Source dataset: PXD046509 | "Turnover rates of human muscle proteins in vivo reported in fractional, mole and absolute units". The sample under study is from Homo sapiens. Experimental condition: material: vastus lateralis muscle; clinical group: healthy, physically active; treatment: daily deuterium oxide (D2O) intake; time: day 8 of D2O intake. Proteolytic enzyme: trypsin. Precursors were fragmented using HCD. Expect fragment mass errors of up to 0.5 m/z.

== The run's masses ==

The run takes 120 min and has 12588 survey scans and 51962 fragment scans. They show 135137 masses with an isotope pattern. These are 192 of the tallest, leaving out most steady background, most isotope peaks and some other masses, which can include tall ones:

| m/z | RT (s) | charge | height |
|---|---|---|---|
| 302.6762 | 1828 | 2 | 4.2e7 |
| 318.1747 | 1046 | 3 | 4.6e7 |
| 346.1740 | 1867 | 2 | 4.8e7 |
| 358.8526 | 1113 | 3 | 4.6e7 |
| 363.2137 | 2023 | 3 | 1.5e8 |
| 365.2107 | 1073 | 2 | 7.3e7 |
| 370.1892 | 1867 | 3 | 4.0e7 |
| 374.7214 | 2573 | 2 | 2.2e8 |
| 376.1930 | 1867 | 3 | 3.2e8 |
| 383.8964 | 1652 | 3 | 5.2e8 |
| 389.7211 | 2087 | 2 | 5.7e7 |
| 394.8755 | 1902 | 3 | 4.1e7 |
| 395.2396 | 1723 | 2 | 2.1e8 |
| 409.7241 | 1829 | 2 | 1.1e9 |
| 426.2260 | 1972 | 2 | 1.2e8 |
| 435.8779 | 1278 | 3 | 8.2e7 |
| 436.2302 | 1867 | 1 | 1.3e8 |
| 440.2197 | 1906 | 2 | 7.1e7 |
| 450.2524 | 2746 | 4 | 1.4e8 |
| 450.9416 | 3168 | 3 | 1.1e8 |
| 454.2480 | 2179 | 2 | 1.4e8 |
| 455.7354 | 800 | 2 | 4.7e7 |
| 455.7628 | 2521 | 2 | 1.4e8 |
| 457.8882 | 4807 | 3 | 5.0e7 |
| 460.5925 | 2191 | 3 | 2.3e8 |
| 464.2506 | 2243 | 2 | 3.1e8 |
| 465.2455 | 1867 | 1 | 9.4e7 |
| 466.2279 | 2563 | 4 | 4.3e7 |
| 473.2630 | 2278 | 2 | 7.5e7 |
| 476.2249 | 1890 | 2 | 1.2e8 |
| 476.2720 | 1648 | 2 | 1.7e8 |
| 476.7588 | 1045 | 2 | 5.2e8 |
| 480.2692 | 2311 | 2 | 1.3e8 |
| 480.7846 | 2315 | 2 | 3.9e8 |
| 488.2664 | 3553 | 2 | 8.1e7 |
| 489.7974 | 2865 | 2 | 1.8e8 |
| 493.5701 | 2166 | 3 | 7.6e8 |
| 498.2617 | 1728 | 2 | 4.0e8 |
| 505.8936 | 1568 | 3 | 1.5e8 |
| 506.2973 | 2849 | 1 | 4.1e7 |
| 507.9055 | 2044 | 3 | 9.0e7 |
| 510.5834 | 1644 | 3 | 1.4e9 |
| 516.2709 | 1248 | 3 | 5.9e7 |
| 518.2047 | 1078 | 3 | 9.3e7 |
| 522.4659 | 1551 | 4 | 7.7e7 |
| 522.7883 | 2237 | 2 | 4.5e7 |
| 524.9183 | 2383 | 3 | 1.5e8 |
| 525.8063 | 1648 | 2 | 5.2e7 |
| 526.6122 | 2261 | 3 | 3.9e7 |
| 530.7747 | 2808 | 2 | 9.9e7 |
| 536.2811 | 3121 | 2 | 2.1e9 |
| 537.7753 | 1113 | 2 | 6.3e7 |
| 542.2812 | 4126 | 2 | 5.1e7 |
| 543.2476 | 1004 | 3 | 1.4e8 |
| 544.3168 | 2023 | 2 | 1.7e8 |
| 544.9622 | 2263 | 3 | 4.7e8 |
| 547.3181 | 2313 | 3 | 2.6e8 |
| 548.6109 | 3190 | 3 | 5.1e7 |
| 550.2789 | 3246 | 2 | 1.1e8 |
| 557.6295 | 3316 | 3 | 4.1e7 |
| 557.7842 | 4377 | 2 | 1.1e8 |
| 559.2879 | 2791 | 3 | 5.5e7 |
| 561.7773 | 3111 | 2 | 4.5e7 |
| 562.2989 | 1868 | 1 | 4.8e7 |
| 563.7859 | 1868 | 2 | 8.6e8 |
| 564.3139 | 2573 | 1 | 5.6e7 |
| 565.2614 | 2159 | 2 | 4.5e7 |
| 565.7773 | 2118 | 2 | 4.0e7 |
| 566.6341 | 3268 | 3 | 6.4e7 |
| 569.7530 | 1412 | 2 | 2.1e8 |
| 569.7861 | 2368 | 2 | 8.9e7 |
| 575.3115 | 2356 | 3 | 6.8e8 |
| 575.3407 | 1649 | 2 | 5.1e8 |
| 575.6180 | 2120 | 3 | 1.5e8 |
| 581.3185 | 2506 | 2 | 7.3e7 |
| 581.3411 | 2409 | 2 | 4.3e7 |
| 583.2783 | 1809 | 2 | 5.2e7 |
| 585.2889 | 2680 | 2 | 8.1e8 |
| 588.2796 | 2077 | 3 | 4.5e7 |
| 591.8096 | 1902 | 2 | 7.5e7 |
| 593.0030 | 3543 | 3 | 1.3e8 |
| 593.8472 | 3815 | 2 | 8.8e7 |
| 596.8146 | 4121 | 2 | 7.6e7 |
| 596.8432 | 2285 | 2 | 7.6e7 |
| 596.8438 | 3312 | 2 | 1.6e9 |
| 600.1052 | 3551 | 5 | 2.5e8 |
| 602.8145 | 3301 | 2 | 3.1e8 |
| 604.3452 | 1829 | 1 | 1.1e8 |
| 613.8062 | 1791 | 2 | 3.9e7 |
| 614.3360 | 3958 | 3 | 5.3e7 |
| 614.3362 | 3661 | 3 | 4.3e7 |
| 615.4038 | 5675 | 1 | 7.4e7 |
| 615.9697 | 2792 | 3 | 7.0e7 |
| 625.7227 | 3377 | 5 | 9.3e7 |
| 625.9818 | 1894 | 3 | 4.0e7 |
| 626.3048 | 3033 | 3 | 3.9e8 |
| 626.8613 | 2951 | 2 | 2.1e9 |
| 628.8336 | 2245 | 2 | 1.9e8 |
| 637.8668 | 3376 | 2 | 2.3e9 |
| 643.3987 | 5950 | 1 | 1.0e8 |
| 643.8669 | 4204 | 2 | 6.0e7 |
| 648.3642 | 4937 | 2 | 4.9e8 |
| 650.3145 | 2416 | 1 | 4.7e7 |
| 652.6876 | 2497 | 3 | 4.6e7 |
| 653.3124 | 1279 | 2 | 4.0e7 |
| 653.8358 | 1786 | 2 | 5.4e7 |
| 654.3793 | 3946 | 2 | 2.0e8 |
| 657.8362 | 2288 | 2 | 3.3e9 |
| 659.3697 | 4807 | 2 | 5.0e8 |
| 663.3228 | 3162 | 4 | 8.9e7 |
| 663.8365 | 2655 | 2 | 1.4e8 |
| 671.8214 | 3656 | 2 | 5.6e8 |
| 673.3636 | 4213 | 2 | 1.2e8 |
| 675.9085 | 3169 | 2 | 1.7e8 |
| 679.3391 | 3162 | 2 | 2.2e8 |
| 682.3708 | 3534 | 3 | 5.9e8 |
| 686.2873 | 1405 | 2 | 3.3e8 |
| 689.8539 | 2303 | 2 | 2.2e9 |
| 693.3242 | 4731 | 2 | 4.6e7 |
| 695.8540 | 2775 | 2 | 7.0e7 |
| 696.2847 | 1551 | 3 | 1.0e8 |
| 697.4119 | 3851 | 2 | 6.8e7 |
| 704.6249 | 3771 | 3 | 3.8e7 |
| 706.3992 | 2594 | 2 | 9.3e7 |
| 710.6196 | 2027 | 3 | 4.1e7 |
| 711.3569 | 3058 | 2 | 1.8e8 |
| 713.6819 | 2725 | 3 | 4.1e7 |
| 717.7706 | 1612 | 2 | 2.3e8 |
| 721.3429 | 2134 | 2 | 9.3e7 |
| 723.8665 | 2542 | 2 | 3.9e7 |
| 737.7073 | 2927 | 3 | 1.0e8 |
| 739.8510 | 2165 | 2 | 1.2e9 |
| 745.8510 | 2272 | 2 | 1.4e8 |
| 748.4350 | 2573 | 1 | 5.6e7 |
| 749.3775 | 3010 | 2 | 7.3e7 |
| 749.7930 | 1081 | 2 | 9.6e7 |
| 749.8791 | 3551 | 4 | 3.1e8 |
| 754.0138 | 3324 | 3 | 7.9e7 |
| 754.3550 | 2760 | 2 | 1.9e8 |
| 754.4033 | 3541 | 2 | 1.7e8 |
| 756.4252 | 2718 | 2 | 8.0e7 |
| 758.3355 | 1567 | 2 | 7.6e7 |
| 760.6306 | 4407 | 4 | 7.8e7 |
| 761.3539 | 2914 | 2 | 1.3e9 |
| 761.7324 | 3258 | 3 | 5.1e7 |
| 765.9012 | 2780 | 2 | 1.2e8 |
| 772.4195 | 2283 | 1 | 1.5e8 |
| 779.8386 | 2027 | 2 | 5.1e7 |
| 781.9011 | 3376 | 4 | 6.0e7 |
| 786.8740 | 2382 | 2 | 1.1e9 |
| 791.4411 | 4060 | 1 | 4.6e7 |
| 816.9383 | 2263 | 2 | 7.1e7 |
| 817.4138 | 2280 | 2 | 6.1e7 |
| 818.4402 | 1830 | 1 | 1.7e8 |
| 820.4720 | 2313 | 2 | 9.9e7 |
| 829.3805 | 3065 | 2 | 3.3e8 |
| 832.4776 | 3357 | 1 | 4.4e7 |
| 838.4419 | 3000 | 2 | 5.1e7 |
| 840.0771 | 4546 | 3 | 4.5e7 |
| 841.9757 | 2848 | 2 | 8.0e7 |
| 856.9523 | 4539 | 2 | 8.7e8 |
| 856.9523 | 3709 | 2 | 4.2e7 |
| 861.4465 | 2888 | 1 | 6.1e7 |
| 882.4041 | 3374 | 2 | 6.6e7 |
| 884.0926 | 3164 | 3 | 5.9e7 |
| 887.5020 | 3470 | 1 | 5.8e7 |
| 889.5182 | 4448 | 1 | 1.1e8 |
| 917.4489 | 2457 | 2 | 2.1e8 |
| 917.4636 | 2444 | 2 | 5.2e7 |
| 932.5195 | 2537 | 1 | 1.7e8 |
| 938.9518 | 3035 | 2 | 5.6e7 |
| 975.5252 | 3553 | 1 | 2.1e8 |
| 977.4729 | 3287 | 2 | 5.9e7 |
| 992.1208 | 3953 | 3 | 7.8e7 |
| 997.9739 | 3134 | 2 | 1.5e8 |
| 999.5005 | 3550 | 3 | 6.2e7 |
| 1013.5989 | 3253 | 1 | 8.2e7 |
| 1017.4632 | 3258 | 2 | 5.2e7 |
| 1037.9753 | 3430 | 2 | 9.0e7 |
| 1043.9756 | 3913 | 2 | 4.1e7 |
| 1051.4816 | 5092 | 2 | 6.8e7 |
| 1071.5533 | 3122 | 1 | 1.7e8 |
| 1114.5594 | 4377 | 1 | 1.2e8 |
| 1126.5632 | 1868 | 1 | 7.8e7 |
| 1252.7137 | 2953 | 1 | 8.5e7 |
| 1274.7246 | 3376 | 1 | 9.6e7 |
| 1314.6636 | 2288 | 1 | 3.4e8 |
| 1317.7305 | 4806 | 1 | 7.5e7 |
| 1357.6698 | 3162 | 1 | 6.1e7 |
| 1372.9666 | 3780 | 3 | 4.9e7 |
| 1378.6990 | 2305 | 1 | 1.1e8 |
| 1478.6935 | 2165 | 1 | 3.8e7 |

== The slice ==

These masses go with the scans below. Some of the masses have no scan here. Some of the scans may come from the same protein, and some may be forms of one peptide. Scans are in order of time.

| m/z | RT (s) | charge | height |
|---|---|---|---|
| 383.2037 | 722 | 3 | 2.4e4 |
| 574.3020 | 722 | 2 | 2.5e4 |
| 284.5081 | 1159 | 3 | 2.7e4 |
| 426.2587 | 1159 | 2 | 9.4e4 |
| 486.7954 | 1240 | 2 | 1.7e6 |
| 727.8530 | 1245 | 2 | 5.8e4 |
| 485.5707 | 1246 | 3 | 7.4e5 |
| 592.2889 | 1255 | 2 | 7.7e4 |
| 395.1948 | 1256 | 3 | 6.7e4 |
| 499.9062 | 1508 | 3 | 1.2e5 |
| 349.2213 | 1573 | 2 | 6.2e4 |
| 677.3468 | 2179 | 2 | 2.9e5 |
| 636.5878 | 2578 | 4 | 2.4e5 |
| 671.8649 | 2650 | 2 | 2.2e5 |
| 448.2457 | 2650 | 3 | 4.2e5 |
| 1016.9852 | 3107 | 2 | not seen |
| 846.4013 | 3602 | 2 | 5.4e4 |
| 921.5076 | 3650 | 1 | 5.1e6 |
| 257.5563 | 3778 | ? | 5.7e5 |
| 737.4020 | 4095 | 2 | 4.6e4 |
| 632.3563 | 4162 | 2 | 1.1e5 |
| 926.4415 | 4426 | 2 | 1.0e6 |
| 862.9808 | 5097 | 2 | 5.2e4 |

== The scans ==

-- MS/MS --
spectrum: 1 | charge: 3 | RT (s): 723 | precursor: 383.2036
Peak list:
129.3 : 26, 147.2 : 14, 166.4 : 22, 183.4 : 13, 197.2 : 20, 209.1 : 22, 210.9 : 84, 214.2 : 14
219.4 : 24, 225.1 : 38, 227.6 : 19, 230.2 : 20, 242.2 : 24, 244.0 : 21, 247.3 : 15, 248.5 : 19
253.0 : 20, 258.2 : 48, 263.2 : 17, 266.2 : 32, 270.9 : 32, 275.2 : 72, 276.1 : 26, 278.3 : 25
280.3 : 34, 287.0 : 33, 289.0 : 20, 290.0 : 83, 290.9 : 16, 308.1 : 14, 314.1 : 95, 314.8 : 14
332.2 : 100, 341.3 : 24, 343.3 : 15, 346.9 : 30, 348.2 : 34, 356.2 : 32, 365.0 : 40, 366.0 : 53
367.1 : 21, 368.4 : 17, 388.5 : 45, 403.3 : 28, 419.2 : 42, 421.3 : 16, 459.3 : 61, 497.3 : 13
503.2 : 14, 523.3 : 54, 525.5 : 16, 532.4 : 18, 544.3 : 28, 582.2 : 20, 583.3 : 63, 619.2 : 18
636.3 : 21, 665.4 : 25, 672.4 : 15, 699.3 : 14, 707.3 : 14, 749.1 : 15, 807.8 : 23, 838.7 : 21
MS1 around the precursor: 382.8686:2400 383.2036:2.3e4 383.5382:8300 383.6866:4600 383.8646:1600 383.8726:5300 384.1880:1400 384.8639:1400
Call: HHGAQSAALQK
Estimated probability: 98%
Source protein: Ankyrin repeat domain-containing protein 2 (ANKRD2, Q9GZV1)
Explained peaks: 147.2 (y1); 230.2 (y4^2+); 275.2 (y2 or b2); 332.2 (b3); 388.5 (y3); 403.3 (b4); 459.3 (y4)

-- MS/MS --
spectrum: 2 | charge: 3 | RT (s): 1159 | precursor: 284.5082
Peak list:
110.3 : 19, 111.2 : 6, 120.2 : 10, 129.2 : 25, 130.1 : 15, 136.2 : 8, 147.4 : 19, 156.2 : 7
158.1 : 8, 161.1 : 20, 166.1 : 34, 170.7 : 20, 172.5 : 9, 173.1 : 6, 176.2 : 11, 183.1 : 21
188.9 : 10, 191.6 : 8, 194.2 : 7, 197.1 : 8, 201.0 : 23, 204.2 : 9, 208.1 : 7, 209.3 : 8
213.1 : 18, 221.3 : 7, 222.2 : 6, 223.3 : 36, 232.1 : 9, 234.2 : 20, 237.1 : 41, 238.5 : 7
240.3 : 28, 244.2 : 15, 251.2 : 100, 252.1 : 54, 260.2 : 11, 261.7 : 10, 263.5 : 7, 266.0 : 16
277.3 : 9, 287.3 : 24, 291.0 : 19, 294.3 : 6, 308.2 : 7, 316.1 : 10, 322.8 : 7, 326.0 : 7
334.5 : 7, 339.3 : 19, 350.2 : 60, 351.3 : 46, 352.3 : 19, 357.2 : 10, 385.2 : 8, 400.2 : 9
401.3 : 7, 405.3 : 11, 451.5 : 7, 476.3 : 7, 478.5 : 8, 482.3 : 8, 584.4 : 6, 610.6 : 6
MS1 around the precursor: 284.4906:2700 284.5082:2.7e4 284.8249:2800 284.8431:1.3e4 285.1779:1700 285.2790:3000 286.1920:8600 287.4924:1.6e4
Call: LHVAGNLK
Estimated probability: 85%
Source protein: Apolipoprotein B-100 (APOB, P04114)
Explained peaks: 110.3 (immonium H); 147.4 (y1); 223.3 (a2); 251.2 (b2); 260.2 (y2); 350.2 (b3); 478.5 (b5)

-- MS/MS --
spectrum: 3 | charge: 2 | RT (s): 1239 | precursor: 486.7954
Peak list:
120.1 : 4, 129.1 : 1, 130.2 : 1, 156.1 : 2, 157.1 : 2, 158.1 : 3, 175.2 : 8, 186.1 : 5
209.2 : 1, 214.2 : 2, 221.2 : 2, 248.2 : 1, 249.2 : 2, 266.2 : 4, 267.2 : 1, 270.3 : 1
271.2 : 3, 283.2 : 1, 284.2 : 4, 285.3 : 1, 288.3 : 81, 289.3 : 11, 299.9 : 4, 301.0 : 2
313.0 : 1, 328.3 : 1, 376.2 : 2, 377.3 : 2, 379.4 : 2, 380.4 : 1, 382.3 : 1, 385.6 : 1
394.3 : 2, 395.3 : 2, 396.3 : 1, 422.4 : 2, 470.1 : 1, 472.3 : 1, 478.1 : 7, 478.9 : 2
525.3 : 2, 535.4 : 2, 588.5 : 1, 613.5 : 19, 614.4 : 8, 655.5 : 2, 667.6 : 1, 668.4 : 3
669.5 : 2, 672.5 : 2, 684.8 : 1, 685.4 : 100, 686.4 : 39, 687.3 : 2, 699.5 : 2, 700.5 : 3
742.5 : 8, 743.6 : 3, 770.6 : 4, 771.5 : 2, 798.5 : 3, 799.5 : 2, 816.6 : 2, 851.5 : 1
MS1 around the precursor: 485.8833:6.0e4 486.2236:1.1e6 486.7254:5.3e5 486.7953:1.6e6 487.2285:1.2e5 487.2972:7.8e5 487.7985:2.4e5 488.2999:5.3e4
Call: LRVRC(cam)LR
Estimated probability: 35%
Other possibilities: (ac)-LNTVSKIR, 10%
The evidence is split between these peptides.
Explained peaks, assuming the first: 157.1 (y1-H2O); 158.1 (y1-NH3); 175.2 (y1); 271.2 (y2-NH3); 288.3 (y2); 668.4 (b5-NH3); 685.4 (b5); 686.4 (b5 iso1); 770.6 (a6); 798.5 (b6); 799.5 (b6 iso1)

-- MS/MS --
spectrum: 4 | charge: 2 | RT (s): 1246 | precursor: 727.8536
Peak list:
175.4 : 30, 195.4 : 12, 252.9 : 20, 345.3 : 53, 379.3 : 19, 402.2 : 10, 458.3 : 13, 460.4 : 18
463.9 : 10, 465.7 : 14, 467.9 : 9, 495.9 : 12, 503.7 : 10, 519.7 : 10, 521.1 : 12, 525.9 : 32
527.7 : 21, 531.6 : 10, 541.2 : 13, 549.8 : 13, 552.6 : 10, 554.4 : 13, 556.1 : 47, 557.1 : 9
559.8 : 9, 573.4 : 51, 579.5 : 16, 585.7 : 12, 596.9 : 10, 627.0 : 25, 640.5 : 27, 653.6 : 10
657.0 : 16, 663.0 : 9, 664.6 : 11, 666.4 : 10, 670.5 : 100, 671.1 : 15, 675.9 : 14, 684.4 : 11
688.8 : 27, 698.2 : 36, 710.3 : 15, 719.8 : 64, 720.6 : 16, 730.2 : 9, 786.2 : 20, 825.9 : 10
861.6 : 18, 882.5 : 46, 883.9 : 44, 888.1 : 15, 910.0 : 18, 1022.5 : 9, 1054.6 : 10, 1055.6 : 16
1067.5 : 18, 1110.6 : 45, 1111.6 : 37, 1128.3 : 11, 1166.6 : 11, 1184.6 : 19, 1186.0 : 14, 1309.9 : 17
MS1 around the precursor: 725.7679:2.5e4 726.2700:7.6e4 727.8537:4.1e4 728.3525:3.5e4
Call: DREGDTALHDAVR
Estimated probability: 99%
Source protein: Ankyrin repeat domain-containing protein 2 (ANKRD2, Q9GZV1)
Explained peaks: 175.4 (y1); 345.3 (y3); 458.3 (b4); 460.4 (y4); 556.1 (b10^2+); 573.4 (b5); 670.5 (y12^2+); 882.5 (y8); 1054.6 (y10); 1110.6 (b10); 1111.6 (b10 iso1); 1166.6 (y11-NH3)

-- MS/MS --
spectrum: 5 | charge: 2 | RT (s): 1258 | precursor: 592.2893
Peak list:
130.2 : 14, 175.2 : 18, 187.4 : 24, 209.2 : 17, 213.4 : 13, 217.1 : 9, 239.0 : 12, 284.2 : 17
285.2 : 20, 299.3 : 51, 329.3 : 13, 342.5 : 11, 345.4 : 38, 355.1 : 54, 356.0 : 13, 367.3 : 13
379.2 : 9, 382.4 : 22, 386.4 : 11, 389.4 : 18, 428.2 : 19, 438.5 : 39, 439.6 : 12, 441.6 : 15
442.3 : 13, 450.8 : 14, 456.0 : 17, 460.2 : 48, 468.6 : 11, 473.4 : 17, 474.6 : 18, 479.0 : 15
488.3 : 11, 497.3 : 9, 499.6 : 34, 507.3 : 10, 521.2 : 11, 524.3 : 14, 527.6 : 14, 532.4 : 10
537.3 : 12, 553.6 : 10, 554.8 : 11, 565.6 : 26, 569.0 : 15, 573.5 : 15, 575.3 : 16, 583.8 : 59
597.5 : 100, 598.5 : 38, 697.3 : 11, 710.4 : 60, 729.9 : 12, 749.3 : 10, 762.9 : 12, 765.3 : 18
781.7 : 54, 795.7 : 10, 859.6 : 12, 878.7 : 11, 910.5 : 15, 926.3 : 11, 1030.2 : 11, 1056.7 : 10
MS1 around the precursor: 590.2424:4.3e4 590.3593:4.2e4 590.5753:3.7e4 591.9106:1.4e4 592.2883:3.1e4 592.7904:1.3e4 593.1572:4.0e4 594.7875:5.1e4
Against scan 4, this peptide measures about 271.13 Da lighter. The peaks in common include scan 4's y1, y3 and y4. Shifted by that mass: that scan's b4 to 187.4 (b2 here).
Call: EGDTALHDAVR
Estimated probability: 99%
Source protein: Ankyrin repeat domain-containing protein 2 (ANKRD2, Q9GZV1)
Explained peaks: 175.2 (y1); 187.4 (b2); 284.2 (b3-H2O); 299.3 (y5^2+); 345.4 (y3); 460.2 (y4); 499.6 (y9^2+); 597.5 (y5); 598.5 (y5 iso1); 710.4 (y6); 781.7 (y7); 910.5 (b9)

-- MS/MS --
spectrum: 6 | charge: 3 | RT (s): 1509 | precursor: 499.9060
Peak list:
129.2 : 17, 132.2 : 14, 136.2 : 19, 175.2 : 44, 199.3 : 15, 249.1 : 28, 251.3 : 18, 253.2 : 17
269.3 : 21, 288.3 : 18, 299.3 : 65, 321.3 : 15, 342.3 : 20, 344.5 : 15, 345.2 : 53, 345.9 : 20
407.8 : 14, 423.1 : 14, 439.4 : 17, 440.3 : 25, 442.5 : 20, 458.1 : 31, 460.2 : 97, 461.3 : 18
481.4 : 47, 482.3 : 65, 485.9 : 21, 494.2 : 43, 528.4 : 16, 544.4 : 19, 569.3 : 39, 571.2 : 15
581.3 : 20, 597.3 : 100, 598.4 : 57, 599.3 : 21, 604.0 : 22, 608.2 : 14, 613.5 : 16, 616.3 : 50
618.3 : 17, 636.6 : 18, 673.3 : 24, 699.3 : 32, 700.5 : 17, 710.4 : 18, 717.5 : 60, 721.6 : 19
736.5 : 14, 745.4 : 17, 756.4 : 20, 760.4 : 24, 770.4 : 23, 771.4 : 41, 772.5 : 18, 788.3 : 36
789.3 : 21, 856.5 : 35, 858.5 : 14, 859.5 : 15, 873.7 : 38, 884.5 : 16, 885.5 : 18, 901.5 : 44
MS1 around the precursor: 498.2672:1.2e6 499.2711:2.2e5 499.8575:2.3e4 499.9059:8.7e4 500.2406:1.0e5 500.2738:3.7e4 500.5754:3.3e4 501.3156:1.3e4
Call: not identified

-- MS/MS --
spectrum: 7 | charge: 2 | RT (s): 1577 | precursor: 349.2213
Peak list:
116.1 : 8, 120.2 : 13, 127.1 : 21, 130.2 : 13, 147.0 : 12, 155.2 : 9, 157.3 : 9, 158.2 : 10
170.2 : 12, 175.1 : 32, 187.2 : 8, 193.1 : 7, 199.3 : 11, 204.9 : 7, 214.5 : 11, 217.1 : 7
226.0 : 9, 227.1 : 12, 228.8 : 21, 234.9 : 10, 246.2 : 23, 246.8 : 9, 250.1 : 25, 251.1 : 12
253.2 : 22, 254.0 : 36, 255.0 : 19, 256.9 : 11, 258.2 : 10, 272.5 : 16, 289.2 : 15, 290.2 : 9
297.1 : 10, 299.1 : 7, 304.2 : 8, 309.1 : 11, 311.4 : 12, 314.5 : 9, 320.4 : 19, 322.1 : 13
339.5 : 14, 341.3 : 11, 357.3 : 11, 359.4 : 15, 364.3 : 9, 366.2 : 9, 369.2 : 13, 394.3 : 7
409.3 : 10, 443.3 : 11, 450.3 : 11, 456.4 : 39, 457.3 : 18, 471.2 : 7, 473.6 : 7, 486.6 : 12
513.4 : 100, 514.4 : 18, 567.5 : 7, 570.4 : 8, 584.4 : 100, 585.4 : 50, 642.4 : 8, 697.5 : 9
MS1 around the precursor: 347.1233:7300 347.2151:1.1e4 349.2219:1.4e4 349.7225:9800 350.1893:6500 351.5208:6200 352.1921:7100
Call: LAGPLAR
Estimated probability: 99%
Source protein: Smoothelin-like protein 2 (SMTNL2, Q2TAL5)
Explained peaks: 157.3 (a2 or y1-H2O); 175.1 (y1); 228.8 (y4^2+); 246.2 (y2); 359.4 (y3); 456.4 (y4); 513.4 (y5); 514.4 (y5 iso1); 567.5 (y6-NH3); 584.4 (y6); 585.4 (y6 iso1)

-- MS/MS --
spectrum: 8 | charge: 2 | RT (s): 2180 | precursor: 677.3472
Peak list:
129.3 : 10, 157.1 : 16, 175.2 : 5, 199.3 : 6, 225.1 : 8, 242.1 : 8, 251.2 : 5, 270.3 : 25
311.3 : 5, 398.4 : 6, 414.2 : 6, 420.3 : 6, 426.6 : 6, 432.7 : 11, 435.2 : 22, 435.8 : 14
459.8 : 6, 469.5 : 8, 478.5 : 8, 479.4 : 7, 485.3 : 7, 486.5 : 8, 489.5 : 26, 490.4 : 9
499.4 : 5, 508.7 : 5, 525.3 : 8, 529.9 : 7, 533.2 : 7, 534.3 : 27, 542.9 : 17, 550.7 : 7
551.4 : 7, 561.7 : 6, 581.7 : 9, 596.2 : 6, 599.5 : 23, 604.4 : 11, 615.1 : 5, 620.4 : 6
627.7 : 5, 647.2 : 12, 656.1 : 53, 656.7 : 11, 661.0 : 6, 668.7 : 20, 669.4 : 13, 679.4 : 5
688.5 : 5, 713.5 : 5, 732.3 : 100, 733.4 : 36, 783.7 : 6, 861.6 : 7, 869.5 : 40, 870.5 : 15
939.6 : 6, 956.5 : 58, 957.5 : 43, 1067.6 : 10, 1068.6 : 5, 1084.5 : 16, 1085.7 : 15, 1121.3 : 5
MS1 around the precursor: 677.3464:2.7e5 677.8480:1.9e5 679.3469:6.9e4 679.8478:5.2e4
Call: (carb)-LLQSHGADTNVR
Estimated probability: 85%
Source protein: Ankyrin repeat domain-containing protein 2 (ANKRD2, Q9GZV1)
Explained peaks: 129.3 (a1); 157.1 (b1); 175.2 (y1); 242.1 (a2); 270.3 (b2); 398.4 (b3); 435.2 (y8^2+); 485.3 (b4); 489.5 (y4); 490.4 (y4 iso1); 542.9 (y10^2+); 599.5 (y11^2+); 604.4 (y5 or b5-H2O); 668.7 (prec-H2O^2+); 679.4 (b6); 732.3 (y7); 733.4 (y7 iso1); 869.5 (y8); 870.5 (y8 iso1); 956.5 (y9); 957.5 (y9 iso1); 1067.6 (y10-NH3); 1068.6 (y10-NH3 iso1); 1084.5 (y10)

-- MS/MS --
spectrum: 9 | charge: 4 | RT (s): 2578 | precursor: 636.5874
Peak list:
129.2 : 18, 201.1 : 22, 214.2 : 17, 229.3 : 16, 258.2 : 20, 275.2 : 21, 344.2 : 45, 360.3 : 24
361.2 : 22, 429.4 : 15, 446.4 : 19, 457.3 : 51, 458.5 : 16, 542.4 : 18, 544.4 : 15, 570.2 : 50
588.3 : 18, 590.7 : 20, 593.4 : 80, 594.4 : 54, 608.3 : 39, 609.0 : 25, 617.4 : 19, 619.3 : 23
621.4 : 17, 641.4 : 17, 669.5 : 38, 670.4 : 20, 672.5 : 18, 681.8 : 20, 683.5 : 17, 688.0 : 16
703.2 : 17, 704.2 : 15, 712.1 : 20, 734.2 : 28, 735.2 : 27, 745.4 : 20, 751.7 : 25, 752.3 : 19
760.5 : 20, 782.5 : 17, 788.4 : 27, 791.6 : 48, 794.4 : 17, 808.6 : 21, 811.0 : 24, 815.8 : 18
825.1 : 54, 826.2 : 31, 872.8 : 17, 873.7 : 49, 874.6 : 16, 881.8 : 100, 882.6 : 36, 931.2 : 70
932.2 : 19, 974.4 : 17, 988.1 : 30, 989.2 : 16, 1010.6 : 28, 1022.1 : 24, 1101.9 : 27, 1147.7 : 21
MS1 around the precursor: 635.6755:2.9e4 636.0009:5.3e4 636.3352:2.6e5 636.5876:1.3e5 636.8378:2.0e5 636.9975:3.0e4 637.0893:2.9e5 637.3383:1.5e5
Call: LPMDLLVLEDEKHHGAQSAALQK
Estimated probability: 99%
Source protein: Ankyrin repeat domain-containing protein 2 (ANKRD2, Q9GZV1)
Explained peaks: 258.2 (y2-NH3); 275.2 (y2); 457.3 (b4); 542.4 (a5); 570.2 (b5); 588.3 (y16^3+); 617.4 (y6); 683.5 (b6); 703.2 (y13^2+); 745.4 (y7); 760.5 (y14^2+); 782.5 (b7); 811.0 (y22^3+); 825.1 (y15^2+); 873.7 (y9); 874.6 (y9 iso1); 881.8 (y16^2+); 931.2 (y17^2+); 1010.6 (y10); 1101.9 (y20^2+); 1147.7 (y11)

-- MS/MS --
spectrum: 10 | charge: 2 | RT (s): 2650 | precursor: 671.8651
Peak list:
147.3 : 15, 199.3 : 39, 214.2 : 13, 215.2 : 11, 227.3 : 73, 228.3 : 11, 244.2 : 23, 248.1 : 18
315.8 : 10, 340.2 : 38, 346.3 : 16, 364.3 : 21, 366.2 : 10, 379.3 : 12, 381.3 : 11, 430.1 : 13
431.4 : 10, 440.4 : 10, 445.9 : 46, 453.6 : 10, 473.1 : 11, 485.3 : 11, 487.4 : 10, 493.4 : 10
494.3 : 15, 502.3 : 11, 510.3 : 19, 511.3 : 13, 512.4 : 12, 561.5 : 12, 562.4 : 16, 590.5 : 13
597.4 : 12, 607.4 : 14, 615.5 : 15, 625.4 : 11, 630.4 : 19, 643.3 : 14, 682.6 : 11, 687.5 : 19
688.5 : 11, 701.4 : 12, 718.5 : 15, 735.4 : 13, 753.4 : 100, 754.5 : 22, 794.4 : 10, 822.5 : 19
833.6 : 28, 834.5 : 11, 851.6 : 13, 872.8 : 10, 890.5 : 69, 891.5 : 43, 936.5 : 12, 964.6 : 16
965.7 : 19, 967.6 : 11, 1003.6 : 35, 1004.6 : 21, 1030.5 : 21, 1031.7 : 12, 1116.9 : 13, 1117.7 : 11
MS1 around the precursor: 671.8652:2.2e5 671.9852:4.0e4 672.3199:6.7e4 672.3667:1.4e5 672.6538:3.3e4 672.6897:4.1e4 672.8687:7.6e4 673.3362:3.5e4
Call: LLLLHGADMMTK
Estimated probability: 99%
Source protein: Ankyrin repeat domain-containing protein 2 (ANKRD2, Q9GZV1)
Explained peaks: 147.3 (y1); 199.3 (a2); 227.3 (b2); 248.1 (y2); 340.2 (b3); 379.3 (y3); 445.9 (y8^2+); 510.3 (y4); 562.4 (a5); 590.5 (b5); 607.4 (y5-H2O); 615.5 (y11^2+); 625.4 (y5); 718.5 (b7); 735.4 (y7-H2O); 753.4 (y7); 754.5 (y7 iso1); 833.6 (b8); 834.5 (b8 iso1); 890.5 (y8); 891.5 (y8 iso1); 964.6 (b9); 1003.6 (y9); 1004.6 (y9 iso1)

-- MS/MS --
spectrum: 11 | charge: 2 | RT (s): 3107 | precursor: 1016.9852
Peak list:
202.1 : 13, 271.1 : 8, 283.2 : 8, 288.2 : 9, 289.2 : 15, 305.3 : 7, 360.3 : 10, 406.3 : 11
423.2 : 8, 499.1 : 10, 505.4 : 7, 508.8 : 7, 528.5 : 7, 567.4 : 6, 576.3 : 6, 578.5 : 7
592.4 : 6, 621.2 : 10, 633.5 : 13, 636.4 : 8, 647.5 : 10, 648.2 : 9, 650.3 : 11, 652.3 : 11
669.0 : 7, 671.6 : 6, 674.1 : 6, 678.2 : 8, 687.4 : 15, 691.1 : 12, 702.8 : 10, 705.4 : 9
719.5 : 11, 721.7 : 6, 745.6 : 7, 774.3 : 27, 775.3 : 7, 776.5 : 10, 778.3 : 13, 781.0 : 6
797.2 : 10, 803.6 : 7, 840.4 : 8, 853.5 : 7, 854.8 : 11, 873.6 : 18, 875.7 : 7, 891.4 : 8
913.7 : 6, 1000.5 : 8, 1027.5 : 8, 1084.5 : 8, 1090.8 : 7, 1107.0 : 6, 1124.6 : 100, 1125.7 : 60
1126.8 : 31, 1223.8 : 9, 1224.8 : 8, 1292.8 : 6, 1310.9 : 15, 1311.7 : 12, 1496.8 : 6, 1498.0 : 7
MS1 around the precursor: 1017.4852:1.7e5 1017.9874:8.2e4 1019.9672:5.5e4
Call: NSSFTWSVPSSGYGAVTASK
Estimated probability: 99%
Source protein: Smoothelin-like protein 2 (SMTNL2, Q2TAL5)
Explained peaks: 202.1 (b2); 271.1 (b3-H2O); 288.2 (y3-NH3); 289.2 (b3); 305.3 (y3); 406.3 (y4); 505.4 (y5); 576.3 (y6); 633.5 (y7); 705.4 (b6-H2O); 853.5 (y9); 891.4 (b8-H2O); 1027.5 (y11); 1124.6 (y12); 1125.7 (y12 iso1); 1223.8 (y13); 1224.8 (y13 iso1); 1292.8 (y14-H2O); 1310.9 (y14); 1311.7 (y14 iso1); 1496.8 (y15)

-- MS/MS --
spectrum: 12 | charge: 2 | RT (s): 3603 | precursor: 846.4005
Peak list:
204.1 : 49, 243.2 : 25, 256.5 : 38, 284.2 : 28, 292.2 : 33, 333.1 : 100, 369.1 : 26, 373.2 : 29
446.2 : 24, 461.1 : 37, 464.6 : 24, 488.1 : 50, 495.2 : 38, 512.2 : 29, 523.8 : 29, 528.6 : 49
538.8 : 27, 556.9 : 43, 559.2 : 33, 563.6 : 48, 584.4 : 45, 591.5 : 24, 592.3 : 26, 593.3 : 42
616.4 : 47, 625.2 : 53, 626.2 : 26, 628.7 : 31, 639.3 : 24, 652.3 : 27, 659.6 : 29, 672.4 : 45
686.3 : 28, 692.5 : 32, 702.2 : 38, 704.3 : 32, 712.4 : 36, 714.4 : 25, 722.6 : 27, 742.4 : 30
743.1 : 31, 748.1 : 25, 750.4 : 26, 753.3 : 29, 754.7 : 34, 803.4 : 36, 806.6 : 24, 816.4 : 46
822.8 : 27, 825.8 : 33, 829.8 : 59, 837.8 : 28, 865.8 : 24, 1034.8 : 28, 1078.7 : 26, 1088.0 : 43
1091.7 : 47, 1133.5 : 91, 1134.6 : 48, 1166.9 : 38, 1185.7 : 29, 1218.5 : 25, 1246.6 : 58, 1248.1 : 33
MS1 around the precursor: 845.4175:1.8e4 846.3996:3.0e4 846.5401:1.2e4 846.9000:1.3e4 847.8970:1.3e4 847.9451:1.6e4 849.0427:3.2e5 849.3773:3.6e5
Call: (carb)-C(cam)ELLSDDSLAVSSPR
Estimated probability: 90%
Source protein: Acylamino-acid-releasing enzyme (APEH, P13798)
Explained peaks: 204.1 (b1); 333.1 (b2); 446.2 (b3 or y4); 523.8 (y10^2+); 559.2 (b4); 616.4 (y6); 816.4 (y8); 1133.5 (y11); 1134.6 (y11 iso1); 1246.6 (y12)

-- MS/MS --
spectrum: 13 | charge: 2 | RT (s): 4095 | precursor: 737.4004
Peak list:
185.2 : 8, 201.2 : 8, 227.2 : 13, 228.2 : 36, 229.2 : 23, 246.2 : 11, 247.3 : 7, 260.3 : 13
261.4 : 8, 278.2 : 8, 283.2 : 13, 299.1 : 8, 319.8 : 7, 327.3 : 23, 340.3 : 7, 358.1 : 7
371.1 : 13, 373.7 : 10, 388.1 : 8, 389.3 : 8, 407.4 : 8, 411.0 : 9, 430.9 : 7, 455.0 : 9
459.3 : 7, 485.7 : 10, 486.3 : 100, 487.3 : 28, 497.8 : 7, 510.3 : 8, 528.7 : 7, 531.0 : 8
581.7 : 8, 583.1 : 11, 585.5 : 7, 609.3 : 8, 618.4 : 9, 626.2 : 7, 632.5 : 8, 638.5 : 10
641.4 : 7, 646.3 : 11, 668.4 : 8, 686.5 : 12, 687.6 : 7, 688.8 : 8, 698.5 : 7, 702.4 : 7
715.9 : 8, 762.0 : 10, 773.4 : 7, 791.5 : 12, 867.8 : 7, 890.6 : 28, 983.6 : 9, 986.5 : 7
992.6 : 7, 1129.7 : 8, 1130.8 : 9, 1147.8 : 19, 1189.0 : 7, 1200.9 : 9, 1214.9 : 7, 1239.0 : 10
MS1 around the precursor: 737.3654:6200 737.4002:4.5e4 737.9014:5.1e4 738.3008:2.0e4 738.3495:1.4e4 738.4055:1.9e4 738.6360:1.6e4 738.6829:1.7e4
Call: (carb)-ALVEQGFTVPEIK
Estimated probability: 85%
Source protein: Apolipoprotein B-100 (APOB, P04114)
Explained peaks: 228.2 (b2); 260.3 (y2); 327.3 (b3); 486.3 (y4); 487.3 (y4 iso1); 585.5 (y5); 641.4 (b6); 686.5 (y6); 890.6 (y8); 1129.7 (y10-H2O); 1147.8 (y10)

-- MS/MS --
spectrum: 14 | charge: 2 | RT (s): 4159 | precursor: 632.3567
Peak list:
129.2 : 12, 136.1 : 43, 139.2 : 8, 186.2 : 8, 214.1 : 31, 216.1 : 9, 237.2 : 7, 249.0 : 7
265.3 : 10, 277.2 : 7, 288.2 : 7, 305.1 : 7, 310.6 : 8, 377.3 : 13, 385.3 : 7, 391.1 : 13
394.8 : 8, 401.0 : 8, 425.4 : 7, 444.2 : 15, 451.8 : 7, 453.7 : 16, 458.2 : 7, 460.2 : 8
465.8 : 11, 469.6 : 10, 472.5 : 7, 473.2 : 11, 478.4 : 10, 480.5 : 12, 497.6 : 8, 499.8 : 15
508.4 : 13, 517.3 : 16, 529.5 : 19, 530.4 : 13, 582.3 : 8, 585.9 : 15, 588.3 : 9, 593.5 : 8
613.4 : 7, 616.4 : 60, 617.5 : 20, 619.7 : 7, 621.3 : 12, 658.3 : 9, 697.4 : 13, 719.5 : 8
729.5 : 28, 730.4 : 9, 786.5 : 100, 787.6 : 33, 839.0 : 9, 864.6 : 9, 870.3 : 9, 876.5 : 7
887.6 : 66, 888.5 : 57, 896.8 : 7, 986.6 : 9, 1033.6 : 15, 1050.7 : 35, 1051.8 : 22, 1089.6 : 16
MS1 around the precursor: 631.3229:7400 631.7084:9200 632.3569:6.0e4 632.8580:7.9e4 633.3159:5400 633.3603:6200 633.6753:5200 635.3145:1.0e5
Call: (carb)-GIYTGLSAGLLR
Estimated probability: 85%
Source protein: Mitochondrial 2-oxoglutarate/malate carrier protein (SLC25A11, Q02978)
Explained peaks: 136.1 (immonium Y); 186.2 (a2); 214.1 (b2); 288.2 (y2); 377.3 (b3); 444.2 (y9^2+); 458.2 (y4); 460.2 (b4-H2O); 478.4 (b4); 517.3 (b5-H2O); 529.5 (y5); 582.3 (y11^2+); 616.4 (y6); 617.5 (y6 iso1); 729.5 (y7); 730.4 (y7 iso1); 786.5 (y8); 787.6 (y8 iso1); 887.6 (y9); 1033.6 (y10-NH3); 1050.7 (y10); 1051.8 (y10 iso1); 1089.6 (b11)

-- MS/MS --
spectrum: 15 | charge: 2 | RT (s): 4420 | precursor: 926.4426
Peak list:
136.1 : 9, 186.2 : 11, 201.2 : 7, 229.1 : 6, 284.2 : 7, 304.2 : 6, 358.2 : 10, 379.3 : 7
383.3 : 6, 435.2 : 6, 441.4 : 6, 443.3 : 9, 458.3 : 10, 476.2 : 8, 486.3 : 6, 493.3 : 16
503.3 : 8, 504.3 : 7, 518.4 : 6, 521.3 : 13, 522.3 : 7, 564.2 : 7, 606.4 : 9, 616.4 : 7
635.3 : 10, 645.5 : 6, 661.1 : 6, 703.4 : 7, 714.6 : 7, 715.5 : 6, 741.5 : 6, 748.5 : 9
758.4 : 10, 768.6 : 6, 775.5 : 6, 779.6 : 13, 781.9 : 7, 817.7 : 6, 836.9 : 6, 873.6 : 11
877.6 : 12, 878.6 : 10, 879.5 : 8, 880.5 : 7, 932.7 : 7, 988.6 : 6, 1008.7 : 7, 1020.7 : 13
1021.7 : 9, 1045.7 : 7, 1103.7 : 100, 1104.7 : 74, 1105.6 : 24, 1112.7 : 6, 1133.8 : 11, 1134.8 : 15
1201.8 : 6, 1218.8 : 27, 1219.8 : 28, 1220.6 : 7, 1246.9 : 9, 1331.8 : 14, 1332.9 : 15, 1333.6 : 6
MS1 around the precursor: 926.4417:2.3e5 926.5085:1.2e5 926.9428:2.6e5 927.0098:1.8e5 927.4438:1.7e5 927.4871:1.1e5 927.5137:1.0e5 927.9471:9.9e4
Call: NADGYIDPEELAEIFR
Estimated probability: 99%
Source protein: Troponin C, skeletal muscle (TNNC2, P02585)
Explained peaks: 136.1 (immonium Y); 186.2 (b2); 284.2 (b3-NH3); 304.2 (y2-H2O); 358.2 (b4); 435.2 (y3); 493.3 (a5); 503.3 (b5-H2O); 521.3 (b5); 606.4 (a6); 616.4 (b6-H2O); 635.3 (y5); 748.5 (y6); 877.6 (y7); 988.6 (y8-H2O); 1103.7 (y9); 1104.7 (y9 iso1); 1218.8 (y10); 1331.8 (y11)

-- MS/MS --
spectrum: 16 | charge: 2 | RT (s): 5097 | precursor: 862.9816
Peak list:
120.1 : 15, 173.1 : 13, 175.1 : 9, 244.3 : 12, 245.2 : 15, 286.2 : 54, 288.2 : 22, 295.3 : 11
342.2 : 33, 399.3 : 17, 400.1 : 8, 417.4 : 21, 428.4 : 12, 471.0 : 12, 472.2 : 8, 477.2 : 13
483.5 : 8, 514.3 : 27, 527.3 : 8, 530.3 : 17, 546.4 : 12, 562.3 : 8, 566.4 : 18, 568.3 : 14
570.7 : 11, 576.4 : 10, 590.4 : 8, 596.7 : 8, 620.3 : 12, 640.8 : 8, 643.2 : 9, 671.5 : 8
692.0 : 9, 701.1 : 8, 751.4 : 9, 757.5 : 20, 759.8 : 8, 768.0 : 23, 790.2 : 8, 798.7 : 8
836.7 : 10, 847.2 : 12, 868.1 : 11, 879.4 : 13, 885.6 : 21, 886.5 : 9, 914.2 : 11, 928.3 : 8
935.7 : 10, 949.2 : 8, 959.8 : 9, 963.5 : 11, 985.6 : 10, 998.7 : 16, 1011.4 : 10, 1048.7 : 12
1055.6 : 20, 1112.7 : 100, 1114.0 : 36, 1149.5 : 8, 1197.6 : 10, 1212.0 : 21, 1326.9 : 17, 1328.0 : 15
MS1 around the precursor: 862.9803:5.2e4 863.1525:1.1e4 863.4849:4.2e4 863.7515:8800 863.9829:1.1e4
Call: (carb)-EIIDVGGIQNLIELR
Estimated probability: 90%
Source protein: Ankyrin repeat domain-containing protein 2 (ANKRD2, Q9GZV1)
Explained peaks: 173.1 (b1); 175.1 (y1); 286.2 (b2); 288.2 (y2); 399.3 (b3); 417.4 (y3); 514.3 (b4); 530.3 (y4); 757.5 (y6); 885.6 (y7); 886.5 (y7 iso1); 998.7 (y8); 1055.6 (y9); 1112.7 (y10); 1326.9 (y12); 1328.0 (y12 iso1)

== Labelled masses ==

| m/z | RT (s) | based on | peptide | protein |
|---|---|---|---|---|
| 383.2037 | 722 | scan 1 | HHGAQSAALQK | ANKRD2 |
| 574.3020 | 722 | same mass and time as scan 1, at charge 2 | HHGAQSAALQK | ANKRD2 |
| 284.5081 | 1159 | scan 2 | LHVAGNLK | APOB |
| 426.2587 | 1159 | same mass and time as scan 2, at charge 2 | LHVAGNLK | APOB |
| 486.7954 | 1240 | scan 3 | LRVRC(cam)LR (only a guess) | - |
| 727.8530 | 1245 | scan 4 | DREGDTALHDAVR | ANKRD2 |
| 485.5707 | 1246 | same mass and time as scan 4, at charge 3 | DREGDTALHDAVR | ANKRD2 |
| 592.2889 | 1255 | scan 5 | EGDTALHDAVR | ANKRD2 |
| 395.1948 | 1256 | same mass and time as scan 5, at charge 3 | EGDTALHDAVR | ANKRD2 |
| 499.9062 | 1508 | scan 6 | unlabelled | - |
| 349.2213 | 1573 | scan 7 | LAGPLAR | SMTNL2 |
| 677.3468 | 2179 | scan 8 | (carb)-LLQSHGADTNVR | ANKRD2 |
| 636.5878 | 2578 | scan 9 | LPMDLLVLEDEKHHGAQSAALQK | ANKRD2 |
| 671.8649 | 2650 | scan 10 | LLLLHGADMMTK | ANKRD2 |
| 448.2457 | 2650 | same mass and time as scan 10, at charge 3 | LLLLHGADMMTK | ANKRD2 |
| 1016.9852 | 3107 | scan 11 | NSSFTWSVPSSGYGAVTASK | SMTNL2 |
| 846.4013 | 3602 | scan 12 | (carb)-C(cam)ELLSDDSLAVSSPR | APEH |
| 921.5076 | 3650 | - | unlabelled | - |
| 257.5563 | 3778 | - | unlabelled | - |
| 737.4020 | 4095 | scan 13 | (carb)-ALVEQGFTVPEIK | APOB |
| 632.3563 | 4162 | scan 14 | (carb)-GIYTGLSAGLLR | SLC25A11 |
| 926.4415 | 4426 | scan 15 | NADGYIDPEELAEIFR | TNNC2 |
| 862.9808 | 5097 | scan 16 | (carb)-EIIDVGGIQNLIELR | ANKRD2 |

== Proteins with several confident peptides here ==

- Scans 1, 4, 5, 8, 9, 10 and 16: 7 peptides of Ankyrin repeat domain-containing protein 2 (ANKRD2, Q9GZV1). These scans cover residues 66-88, 105-119, 232-243, 277-289 and 298-309 of its 360 residues.
- Scans 2 and 13: 2 peptides of Apolipoprotein B-100 (APOB, P04114). These scans cover residues 1821-1828 and 2579-2591 of its 4563 residues.
- Scans 7 and 11: 2 peptides of Smoothelin-like protein 2 (SMTNL2, Q2TAL5). These scans cover residues 52-58 and 246-265 of its 461 residues.